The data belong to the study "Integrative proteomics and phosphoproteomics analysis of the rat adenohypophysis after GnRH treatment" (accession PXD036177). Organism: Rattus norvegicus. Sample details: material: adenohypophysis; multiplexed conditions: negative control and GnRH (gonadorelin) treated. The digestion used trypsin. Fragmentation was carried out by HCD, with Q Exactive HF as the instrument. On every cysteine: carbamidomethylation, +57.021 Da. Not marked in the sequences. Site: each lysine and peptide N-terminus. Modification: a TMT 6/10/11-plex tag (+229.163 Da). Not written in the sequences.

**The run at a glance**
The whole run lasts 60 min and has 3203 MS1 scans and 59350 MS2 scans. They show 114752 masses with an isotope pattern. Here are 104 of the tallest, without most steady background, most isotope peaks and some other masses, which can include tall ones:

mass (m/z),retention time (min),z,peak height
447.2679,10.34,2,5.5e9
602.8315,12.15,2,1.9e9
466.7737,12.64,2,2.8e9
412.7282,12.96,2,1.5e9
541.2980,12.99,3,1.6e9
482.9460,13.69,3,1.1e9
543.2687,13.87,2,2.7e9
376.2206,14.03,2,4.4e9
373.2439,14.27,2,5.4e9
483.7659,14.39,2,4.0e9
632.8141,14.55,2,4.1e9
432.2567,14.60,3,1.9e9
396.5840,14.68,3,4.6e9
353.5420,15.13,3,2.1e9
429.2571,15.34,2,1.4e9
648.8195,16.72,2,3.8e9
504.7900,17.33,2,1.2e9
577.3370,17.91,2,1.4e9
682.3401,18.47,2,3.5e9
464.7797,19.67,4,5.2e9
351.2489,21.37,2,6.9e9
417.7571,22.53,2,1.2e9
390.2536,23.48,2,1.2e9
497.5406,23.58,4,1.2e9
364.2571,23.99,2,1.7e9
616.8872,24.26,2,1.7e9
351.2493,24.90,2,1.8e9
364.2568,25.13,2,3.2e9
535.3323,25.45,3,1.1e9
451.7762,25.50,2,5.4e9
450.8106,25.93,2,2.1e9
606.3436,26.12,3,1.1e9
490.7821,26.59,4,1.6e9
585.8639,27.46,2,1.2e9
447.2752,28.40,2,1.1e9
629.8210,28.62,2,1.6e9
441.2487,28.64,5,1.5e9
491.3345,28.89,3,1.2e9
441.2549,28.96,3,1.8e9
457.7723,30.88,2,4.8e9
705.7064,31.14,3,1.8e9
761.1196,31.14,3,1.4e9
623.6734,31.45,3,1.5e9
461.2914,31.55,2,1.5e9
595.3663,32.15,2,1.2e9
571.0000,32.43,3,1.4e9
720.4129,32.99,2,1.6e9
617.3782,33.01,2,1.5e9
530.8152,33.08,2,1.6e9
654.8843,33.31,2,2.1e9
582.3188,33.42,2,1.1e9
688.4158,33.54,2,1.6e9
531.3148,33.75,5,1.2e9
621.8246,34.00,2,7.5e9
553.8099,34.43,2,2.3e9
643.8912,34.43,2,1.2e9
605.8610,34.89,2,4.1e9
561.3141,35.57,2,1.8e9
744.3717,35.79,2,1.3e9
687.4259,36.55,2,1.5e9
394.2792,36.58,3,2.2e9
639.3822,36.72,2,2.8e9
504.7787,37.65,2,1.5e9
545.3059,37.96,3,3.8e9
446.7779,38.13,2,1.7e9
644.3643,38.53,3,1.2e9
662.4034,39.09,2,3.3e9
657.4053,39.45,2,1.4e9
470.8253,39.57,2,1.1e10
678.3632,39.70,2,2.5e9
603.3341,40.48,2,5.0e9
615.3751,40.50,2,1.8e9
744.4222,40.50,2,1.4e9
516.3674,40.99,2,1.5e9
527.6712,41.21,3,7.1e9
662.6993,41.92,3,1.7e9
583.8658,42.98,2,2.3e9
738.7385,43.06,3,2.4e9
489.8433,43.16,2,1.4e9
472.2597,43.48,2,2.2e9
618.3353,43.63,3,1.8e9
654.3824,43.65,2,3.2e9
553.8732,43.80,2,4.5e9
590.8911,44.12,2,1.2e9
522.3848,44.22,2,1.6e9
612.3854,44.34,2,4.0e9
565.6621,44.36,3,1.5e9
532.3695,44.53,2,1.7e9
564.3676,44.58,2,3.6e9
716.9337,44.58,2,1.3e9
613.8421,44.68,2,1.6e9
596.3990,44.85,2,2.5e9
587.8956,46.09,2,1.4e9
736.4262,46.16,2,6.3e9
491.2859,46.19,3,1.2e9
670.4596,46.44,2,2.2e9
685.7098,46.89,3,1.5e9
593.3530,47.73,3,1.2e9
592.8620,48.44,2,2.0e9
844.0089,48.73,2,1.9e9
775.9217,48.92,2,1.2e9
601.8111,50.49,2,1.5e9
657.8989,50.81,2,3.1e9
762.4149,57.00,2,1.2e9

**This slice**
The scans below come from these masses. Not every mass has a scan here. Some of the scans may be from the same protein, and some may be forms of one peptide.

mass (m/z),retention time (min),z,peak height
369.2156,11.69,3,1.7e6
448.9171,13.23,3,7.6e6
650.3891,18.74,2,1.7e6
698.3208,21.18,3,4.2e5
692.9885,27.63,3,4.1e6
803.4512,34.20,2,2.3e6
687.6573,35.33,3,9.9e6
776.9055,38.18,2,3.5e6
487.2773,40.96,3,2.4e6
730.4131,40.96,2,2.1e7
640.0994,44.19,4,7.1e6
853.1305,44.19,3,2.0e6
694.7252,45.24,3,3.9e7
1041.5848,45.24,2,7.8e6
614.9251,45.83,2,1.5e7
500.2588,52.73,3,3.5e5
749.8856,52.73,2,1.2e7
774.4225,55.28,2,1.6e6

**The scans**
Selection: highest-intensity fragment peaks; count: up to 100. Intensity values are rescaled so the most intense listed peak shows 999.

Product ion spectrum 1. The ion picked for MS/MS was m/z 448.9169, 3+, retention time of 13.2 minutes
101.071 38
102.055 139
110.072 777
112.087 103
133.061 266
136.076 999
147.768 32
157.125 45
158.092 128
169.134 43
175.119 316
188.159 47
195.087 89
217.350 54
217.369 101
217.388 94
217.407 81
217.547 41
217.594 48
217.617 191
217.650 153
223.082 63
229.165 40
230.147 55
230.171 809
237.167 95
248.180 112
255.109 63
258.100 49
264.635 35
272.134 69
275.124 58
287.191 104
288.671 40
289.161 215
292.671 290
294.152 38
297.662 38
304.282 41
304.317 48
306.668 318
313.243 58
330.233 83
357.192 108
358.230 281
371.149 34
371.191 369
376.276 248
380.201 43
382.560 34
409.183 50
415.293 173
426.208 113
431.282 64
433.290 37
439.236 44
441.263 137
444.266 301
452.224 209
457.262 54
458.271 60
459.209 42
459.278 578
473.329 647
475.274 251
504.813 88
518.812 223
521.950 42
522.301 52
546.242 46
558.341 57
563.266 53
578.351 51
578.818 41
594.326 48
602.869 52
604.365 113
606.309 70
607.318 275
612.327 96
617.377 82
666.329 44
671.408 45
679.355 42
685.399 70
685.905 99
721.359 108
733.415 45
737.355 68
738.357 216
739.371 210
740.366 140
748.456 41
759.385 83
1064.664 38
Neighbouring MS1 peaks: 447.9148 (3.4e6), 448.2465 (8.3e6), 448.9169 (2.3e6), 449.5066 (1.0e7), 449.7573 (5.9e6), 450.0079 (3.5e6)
Match: GTSHEMPK
Confidence in the match: 98%
Also possible: -
Protein: Kinesin-like protein (Kif3b, A0ABK0LAF7)
Ion assignments: immonium E (102.06), immonium H (110.07), tag ion (230.17), y2(2+) (237.17), b1 (287.19), b4-H2O(2+) (297.66), b4(2+) (306.67), b5(2+) (371.19), y1 (376.28), b3-H2O (457.26), y2 (473.33), b3 (475.27), b4-H2O (594.33), y3 (604.37), b4 (612.33), y4 (733.42)

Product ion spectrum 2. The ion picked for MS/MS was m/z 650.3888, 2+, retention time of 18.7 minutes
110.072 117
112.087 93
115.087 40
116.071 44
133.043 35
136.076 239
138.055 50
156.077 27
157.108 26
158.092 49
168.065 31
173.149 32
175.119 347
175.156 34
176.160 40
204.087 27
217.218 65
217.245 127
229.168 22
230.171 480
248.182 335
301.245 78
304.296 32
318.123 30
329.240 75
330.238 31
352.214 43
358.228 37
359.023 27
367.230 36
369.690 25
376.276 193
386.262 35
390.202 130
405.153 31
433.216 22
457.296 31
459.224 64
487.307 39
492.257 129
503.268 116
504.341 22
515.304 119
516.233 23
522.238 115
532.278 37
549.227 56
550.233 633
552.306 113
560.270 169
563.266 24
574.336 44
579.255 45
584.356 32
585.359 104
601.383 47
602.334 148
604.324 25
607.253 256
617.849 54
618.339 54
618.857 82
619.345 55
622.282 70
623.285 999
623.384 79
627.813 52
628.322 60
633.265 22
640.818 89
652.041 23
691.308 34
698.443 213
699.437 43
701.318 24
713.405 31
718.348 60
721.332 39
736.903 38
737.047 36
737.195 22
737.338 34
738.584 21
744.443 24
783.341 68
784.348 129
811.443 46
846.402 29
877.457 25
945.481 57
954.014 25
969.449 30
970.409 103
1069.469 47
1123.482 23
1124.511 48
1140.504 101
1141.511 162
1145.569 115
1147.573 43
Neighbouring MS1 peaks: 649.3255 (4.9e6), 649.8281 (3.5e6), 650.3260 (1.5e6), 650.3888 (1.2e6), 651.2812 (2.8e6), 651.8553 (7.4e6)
Match: SGEVPPQK
Confidence in the match: 65%
Also possible: -
Protein: Protein lin-7 homolog C (Lin7c, Q792I0), if the peptide is right
Ion assignments: tag ion (230.17), y1 (376.28), y2-NH3 (487.31), b3 (503.27), y2 (504.34), a4 (574.34), y3-NH3 (584.36), y3 (601.38), b4 (602.33), y4 (698.44)

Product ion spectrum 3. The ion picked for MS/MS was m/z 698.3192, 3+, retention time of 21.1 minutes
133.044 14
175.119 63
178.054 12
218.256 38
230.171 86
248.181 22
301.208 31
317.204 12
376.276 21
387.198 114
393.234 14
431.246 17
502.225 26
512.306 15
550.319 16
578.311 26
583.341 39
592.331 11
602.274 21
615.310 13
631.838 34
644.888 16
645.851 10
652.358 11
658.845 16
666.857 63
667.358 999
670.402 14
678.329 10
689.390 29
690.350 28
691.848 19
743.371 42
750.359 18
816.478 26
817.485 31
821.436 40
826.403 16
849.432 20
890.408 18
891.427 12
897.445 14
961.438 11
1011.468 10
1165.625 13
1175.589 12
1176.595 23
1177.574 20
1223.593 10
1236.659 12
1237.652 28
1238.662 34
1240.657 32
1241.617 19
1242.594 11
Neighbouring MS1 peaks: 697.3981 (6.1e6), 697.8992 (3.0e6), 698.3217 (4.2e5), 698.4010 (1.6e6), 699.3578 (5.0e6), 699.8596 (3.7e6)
Match: APGGACM[+15.9949]QNAM[+15.9949]QLDPDR
Confidence in the match: 99%
Also possible: -
Protein: ADP-ribosylhydrolase ARH1 (Adprh, Q02589)
Ion assignments: immonium C(cam) (133.04), y1 (175.12), tag ion (230.17), b1 (301.21), y3 (387.20), y4 (502.23), b4 (512.31), b5 (583.34), y10(2+) (602.27), y5 (615.31), b6 (743.37), y7-CH4SO (826.40), b7 (890.41), y8-CH4SO (897.45), y8 (961.44)

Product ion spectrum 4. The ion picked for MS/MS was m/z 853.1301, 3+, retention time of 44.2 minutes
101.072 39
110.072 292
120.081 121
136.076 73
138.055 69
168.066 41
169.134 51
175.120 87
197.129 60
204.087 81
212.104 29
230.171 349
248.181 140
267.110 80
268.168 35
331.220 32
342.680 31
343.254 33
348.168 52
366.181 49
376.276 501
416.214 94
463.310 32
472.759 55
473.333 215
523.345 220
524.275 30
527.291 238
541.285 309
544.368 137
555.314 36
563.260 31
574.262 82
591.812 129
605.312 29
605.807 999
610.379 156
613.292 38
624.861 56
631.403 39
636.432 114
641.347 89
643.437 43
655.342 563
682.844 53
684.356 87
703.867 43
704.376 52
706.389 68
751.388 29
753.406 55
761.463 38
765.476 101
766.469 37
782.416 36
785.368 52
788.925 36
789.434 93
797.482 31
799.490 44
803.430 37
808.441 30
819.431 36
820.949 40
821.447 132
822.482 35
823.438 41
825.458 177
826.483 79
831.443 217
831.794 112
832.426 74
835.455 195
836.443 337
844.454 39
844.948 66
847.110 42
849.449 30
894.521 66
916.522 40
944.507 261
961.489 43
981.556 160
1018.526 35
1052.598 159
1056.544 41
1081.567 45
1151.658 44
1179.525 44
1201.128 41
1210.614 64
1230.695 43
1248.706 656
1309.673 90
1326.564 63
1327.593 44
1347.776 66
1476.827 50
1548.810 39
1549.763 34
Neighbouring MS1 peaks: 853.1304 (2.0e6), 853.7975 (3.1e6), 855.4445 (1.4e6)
Match: STHEFLHEVPVASEEIFK
Confidence in the match: 99%
Also possible: -
Protein: Vacuolar protein sorting-associated protein 16 homolog (Vps16, A6HQ90)
Ion assignments: immonium H (110.07), immonium F (120.08), VP-CO internal (169.13), VP internal (197.13), tag ion (230.17), HE internal (267.11), PVA internal (268.17), b4(2+) (342.68), HEV-H2O internal (348.17), HEV internal (366.18), y1 (376.28), b5(2+) (416.21), b6(2+) (472.76), y2 (523.35), b7(2+) (541.29), b3 (555.31), b8(2+) (605.81), y9(2+) (624.86), y3 (636.43), b9(2+) (655.34), b4 (684.36), b10(2+) (703.87), b11(2+) (753.41), y4 (765.48), b12(2+) (788.93), b13-H2O(2+) (823.44), b13(2+) (832.43), y5 (894.52), b6 (944.51), b15(2+) (961.49), y6 (981.56), y7 (1052.60), b7 (1081.57), y8 (1151.66), b8 (1210.61), y9-H2O (1230.70), y9 (1248.71), b9 (1309.67), y10 (1347.78), y11 (1476.83)

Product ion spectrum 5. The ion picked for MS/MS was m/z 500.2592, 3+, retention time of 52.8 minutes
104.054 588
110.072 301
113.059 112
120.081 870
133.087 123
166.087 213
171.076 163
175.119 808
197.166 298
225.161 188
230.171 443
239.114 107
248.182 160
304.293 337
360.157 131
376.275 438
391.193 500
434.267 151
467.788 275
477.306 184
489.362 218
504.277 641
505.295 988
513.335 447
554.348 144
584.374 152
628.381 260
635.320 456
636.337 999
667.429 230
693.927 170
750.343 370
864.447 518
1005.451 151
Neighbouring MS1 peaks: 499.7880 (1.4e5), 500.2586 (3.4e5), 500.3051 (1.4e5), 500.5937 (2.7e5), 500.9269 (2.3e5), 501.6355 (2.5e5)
Match: FGAMLDMLTDR
Confidence in the match: 99%
Also possible: -
Protein: CDP-diacylglycerol--inositol 3-phosphatidyltransferase (Cdipt, P70500)
Ion assignments: immonium M (104.05), immonium F (120.08), y1 (175.12), tag ion (230.17), MLD internal (360.16), y3 (391.19), b2 (434.27), a3 (477.31), y4 (504.28), b3 (505.30), y5 (635.32), b4 (636.34), y6 (750.34), b6 (864.45)

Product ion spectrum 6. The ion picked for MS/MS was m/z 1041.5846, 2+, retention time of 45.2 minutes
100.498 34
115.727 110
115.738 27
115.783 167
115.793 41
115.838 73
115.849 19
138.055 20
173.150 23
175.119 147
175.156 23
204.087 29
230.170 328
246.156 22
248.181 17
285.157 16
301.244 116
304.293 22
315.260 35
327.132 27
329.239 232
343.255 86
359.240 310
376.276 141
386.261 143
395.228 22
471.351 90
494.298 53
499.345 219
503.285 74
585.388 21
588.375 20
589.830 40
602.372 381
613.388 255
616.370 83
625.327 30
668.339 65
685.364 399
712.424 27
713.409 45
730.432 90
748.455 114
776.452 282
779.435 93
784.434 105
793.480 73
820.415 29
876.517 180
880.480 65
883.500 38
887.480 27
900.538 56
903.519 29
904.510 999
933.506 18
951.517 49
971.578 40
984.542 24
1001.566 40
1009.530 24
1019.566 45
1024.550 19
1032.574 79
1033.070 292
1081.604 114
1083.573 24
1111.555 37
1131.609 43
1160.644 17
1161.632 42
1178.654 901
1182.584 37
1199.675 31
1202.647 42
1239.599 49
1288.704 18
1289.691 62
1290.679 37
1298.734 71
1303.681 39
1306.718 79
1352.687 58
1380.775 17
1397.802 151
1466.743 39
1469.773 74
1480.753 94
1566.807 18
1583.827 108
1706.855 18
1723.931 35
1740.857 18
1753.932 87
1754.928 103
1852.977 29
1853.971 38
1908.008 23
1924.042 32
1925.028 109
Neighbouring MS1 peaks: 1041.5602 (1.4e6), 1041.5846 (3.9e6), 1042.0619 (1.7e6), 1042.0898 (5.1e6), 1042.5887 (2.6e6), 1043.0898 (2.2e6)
Match: VGINYQPPTVVPGGDLAR
Confidence in the match: 99%
Also possible: -
Protein: Tubulin alpha-1C chain (Tuba1c, Q6AYZ1)
Ion assignments: y1 (175.12), tag ion (230.17), y2 (246.16), GIN internal (285.16), a1 (301.24), PGGD internal (327.13), b1 (329.24), y3 (359.24), b2 (386.26), PPTV internal (395.23), a3 (471.35), PPTVV internal (494.30), b3 (499.35), y12(2+) (589.83), b4 (613.39), y7-NH3 (668.34), y7 (685.36), a5 (748.46), b5 (776.45), y8 (784.43), a6 (876.52), y9 (883.50), b6-NH3 (887.48), b6 (904.51), y10 (984.54), b7 (1001.57), p-H2O(2+) (1032.57), p-NH3(2+) (1033.07), y11 (1081.60), y12-H2O (1160.64), y12-NH3 (1161.63), y12 (1178.65), b9 (1199.68), y13-H2O (1288.70), y13-NH3 (1289.69), b10 (1298.73), y13 (1306.72), b11-NH3 (1380.78), b11 (1397.80), y14 (1469.77), y15-NH3 (1566.81), y15 (1583.83), b15 (1723.93), y17 (1753.93), y17 13C (1754.93)

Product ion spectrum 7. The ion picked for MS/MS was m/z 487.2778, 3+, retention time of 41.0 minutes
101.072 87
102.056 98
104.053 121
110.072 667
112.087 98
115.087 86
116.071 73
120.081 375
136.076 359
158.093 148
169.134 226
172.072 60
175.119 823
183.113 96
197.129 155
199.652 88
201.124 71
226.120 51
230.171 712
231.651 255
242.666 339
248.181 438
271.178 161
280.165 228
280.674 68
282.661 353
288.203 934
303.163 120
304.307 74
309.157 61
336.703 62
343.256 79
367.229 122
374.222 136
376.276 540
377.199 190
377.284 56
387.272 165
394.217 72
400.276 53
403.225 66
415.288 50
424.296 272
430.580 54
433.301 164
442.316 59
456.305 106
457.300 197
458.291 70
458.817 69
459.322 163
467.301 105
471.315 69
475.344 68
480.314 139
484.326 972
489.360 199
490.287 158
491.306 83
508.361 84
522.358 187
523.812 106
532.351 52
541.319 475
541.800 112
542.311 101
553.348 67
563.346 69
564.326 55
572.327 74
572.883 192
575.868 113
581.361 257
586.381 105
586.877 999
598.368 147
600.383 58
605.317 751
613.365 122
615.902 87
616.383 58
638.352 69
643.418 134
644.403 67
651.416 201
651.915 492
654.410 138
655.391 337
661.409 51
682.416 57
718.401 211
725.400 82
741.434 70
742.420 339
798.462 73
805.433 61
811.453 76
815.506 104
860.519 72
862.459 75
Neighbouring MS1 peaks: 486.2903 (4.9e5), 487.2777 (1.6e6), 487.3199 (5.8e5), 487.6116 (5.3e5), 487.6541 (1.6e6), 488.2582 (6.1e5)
Match: M[+15.9949]IDLSGNPVLR
Confidence in the match: 99%
Also possible: -
Protein: CDP-diacylglycerol--inositol 3-phosphatidyltransferase (Cdipt, P70500)
Ion assignments: immonium M (104.05), immonium R-NH3 (112.09), y1-NH3 (158.09), y1 (175.12), tag ion (230.17), y4(2+) (242.67), y2-NH3 (271.18), y2 (288.20), y3 (387.27), y4-NH3 (467.30), y4 (484.33), b2 (490.29), b3-CH4SO (541.32), y10(2+) (542.31), y5 (598.37), b3 (605.32), y6 (655.39), b4 (718.40), y7-NH3 (725.40), b5-CH4SO (741.43), y7 (742.42), b6-CH4SO (798.46), b5 (805.43), b6 (862.46)

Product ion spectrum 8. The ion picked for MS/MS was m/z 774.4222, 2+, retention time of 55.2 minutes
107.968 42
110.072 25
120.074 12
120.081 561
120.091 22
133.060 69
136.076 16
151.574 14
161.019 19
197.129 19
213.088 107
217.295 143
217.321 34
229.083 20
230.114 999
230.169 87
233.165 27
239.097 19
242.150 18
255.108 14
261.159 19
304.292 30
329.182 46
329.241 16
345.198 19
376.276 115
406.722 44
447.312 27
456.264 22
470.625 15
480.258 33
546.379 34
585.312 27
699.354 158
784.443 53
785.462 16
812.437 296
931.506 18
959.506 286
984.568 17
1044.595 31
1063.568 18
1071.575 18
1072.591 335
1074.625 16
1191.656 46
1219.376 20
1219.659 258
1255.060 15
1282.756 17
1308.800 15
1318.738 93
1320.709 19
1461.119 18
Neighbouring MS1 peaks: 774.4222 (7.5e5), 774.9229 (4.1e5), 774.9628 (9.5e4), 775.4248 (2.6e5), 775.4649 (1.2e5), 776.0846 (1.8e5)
Match: PEENIFLFVPN
Confidence in the match: 99%
Also possible: -
Protein: CDP-diacylglycerol--inositol 3-phosphatidyltransferase (Cdipt, P70500)
Ion assignments: immonium F (120.08), y1 (133.06), VP internal (197.13), y2-NH3 (213.09), y2 (230.11), tag ion (230.17), IF-CO internal (233.17), IF internal (261.16), y3 (329.18), b2 (456.26), b3 (585.31), b4 (699.35), a5 (784.44), b5 (812.44), a6 (931.51), b6 (959.51), a7 (1044.60), b7 (1072.59), b8 (1219.66), b9 (1318.74)

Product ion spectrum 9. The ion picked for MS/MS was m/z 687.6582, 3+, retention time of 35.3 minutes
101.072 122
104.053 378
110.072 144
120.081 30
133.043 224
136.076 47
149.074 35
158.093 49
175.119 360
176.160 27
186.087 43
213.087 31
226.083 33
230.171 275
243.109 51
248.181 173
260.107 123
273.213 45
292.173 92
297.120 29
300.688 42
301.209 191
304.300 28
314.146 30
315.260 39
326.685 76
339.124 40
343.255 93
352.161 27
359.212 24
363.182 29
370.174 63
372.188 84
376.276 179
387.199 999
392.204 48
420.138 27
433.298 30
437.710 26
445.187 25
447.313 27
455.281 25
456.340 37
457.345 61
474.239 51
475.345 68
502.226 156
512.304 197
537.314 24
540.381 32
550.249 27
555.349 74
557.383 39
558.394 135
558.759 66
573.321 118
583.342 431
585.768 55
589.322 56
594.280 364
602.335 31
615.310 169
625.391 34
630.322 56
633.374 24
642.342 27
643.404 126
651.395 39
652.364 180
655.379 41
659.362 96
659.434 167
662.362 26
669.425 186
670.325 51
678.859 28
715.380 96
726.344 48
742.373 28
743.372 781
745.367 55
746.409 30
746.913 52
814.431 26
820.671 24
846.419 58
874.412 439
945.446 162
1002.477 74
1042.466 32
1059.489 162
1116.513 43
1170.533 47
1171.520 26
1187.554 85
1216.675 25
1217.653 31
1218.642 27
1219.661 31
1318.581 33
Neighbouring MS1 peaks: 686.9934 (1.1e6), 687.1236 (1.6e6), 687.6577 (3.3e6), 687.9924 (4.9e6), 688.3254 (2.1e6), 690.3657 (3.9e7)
Against scan 3, this peptide measures about 31.98 Da lighter. Shared peaks include scan 3's b1, b4, b5, b6, y1, y3, y4 and y5.
Match: APGGACMQNAMQLDPDR
Confidence in the match: 99%
Also possible: -
Protein: ADP-ribosylhydrolase ARH1 (Adprh, Q02589)
Ion assignments: immonium Q (101.07), immonium M (104.05), immonium C(cam) (133.04), y1-NH3 (158.09), y1 (175.12), NA internal (186.09), DP internal (213.09), tag ion (230.17), QN internal (243.11), MQ internal (260.11), a1 (273.21), b1 (301.21), QNA internal (314.15), y6-H2O(2+) (363.18), y3-NH3 (370.17), y6(2+) (372.19), y3 (387.20), CMQ internal (420.14), y7(2+) (437.71), MQNA internal (445.19), b3 (455.28), y4 (502.23), b4 (512.30), a5 (555.35), b5 (583.34), y10-NH3(2+) (585.77), y10(2+) (594.28), y5 (615.31), a6 (715.38), y6-NH3 (726.34), b6 (743.37), a7 (846.42), b7 (874.41), y8 (945.45), b8 (1002.48), y9-NH3 (1042.47), y9 (1059.49), b9 (1116.51), b10-NH3 (1170.53), b10 (1187.55), b11 (1318.58)

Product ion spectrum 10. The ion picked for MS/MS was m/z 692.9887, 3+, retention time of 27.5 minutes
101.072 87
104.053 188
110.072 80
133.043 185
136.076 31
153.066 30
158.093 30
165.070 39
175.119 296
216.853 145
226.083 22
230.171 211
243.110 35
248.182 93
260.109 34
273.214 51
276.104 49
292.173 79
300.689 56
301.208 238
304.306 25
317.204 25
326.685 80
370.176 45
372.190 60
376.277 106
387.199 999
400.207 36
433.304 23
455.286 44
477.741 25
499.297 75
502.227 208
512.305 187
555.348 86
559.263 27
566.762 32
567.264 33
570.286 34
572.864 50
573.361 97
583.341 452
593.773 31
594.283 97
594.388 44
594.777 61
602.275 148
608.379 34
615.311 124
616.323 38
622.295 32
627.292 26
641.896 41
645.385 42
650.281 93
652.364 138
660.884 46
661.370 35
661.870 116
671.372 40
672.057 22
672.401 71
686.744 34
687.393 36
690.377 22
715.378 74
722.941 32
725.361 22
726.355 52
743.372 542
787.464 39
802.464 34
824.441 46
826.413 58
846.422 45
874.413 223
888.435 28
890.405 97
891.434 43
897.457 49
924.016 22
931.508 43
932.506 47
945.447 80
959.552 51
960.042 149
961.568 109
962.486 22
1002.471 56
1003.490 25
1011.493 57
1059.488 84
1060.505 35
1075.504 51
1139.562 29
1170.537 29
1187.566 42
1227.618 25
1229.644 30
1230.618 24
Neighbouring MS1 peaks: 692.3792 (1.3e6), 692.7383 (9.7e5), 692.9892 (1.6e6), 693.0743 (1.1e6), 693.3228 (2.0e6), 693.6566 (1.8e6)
Relative to scan 3, this peptide measures about 15.99 Da lighter. The peaks in common include that scan's b4, b5, b6, b7, y1, y3, y4 and y5. Shifted by that mass, divided by the ion's charge: that scan's y8 to 945.45, y10(2+) to 594.28.
Match: APGGACM[+15.9949]QNAMQLDPDR
Confidence in the match: 99%
Also possible: -
Protein: ADP-ribosylhydrolase ARH1 (Adprh, Q02589)
Ion assignments: immonium Q (101.07), immonium M (104.05), immonium C(cam) (133.04), y1-NH3 (158.09), y1 (175.12), tag ion (230.17), QN internal (243.11), MQ internal (260.11), a1 (273.21), M[+15.9949]Q internal (276.10), b1 (301.21), y3-NH3 (370.18), y6(2+) (372.19), y3 (387.20), b3 (455.29), y4 (502.23), b4 (512.31), a5 (555.35), b5 (583.34), y10(2+) (594.28), y5 (615.31), a6 (715.38), b6-H2O (725.36), b6 (743.37), b7-CH4SO (826.41), y7 (874.41), b7 (890.41), y8 (945.45), y9 (1059.49), y10-NH3 (1170.54)

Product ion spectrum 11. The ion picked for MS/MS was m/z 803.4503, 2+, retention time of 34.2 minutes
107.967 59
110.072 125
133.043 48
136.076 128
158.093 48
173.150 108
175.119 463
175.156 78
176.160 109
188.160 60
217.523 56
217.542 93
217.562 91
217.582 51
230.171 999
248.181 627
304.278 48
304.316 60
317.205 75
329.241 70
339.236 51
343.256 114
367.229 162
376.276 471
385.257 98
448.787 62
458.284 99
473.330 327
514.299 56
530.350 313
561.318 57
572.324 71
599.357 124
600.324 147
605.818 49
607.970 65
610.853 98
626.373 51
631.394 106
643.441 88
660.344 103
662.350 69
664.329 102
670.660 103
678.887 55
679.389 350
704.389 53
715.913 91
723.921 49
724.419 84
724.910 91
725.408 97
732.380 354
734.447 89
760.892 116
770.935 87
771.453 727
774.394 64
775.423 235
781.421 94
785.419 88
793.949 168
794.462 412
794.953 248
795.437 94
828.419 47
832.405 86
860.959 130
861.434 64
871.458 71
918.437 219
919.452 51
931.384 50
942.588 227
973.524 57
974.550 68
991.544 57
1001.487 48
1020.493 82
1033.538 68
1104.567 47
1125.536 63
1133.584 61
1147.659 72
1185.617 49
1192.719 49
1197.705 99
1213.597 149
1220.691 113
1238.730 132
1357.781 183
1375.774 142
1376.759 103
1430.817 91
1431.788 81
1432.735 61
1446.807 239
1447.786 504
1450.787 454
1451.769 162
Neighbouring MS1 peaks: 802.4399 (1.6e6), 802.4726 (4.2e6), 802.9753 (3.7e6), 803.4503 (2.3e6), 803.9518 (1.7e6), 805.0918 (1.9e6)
Match: unknown

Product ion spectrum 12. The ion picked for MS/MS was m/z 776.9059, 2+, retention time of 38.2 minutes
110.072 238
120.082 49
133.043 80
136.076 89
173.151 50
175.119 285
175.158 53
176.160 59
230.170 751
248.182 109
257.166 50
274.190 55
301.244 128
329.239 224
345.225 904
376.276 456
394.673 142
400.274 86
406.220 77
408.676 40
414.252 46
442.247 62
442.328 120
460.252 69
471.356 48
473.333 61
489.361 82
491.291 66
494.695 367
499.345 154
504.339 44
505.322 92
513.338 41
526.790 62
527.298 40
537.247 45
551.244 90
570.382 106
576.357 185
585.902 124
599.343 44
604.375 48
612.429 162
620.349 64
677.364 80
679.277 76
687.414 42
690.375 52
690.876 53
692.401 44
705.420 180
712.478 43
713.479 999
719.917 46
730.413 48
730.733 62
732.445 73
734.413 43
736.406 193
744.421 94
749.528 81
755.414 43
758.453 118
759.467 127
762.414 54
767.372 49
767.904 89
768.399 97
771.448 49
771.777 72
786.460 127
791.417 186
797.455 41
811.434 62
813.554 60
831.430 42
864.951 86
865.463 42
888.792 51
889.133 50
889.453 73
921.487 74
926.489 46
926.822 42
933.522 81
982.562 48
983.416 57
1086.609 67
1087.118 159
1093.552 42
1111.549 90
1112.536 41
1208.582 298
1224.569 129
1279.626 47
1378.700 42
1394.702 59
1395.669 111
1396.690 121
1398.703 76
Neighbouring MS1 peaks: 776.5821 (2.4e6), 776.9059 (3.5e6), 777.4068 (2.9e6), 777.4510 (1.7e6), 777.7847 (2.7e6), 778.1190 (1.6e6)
Match: VLQSEFCN[+0.9840]AVR
Confidence in the match: 99%
Also possible: -
Protein: Protein lin-7 homolog C (Lin7c, Q792I0)
Ion assignments: immonium F (120.08), immonium C(cam) (133.04), y1 (175.12), tag ion (230.17), y2-NH3 (257.17), y2 (274.19), a1 (301.24), b1 (329.24), y3 (345.23), b2 (442.33), y4 (460.25), b3 (570.38), p-H2O(2+) (767.90), p-NH3(2+) (768.40), b5 (786.46), b6 (933.52), y8 (983.42), b7 (1093.55), b8 (1208.58), y10 (1224.57), b9 (1279.63), b10 (1378.70)

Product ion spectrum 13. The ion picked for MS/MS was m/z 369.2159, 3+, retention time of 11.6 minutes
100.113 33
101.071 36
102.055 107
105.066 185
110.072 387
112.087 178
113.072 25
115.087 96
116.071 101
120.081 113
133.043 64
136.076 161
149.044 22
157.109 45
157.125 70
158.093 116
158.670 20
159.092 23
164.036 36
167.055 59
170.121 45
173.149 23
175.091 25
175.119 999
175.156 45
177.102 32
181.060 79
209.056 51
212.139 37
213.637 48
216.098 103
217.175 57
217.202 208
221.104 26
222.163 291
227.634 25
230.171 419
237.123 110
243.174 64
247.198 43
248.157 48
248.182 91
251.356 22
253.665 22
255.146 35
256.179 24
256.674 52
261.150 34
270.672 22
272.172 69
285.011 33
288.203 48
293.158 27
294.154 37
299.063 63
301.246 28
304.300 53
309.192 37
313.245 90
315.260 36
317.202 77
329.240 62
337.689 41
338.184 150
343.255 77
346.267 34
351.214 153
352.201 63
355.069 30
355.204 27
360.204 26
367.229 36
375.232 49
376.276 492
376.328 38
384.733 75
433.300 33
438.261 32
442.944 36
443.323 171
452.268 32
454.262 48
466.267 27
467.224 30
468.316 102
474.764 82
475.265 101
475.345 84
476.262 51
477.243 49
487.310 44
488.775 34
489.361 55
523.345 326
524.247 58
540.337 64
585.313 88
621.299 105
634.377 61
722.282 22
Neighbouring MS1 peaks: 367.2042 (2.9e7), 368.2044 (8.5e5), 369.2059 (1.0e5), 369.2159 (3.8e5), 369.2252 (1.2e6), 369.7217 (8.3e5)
Match: VRPGEYR
Confidence in the match: 99%
Also possible: -
Protein: RING-type E3 ubiquitin transferase (Rlim, F7EY25)
Ion assignments: immonium E (102.06), immonium R-NH3 (112.09), immonium Y (136.08), y1-H2O (157.11), y1-NH3 (158.09), y1 (175.12), tag ion (230.17), b2(2+) (243.17), a1 (301.25), b1 (329.24), y2 (338.18), b5(2+) (384.73), b6(2+) (466.27), y3 (467.22), b2-NH3 (468.32), y4 (524.25), y5 (621.30)

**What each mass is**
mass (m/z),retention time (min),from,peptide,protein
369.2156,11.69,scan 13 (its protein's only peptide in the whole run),VRPGEYR,Rlim (rests on one peptide)
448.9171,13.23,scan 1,GTSHEMPK,Kif3b
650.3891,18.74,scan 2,SGEVPPQK (uncertain),"Lin7c, if the peptide is right"
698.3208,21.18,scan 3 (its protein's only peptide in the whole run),APGGACM[+15.9949]QNAM[+15.9949]QLDPDR,Adprh (rests on one peptide)
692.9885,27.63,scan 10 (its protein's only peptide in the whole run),APGGACM[+15.9949]QNAMQLDPDR,Adprh (rests on one peptide)
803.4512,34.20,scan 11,unknown,-
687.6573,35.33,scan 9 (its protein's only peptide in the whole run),APGGACMQNAMQLDPDR,Adprh (rests on one peptide)
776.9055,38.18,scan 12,VLQSEFCN[+0.9840]AVR,Lin7c
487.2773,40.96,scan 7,M[+15.9949]IDLSGNPVLR,Cdipt
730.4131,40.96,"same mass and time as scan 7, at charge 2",M[+15.9949]IDLSGNPVLR,Cdipt
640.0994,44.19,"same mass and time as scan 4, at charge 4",STHEFLHEVPVASEEIFK,Vps16
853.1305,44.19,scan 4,STHEFLHEVPVASEEIFK,Vps16
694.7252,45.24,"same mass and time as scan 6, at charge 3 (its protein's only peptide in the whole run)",VGINYQPPTVVPGGDLAR,Tuba1c (rests on one peptide)
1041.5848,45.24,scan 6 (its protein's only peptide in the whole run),VGINYQPPTVVPGGDLAR,Tuba1c (rests on one peptide)
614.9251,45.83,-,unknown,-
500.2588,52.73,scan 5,FGAMLDMLTDR,Cdipt
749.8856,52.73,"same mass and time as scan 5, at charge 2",FGAMLDMLTDR,Cdipt
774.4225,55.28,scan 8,PEENIFLFVPN,Cdipt

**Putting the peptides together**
- Scans 5, 7 and 8: 3 peptides of CDP-diacylglycerol--inositol 3-phosphatidyltransferase (Cdipt, P70500). These scans cover residues 2-12, 63-73 and 122-132 of its 213 residues.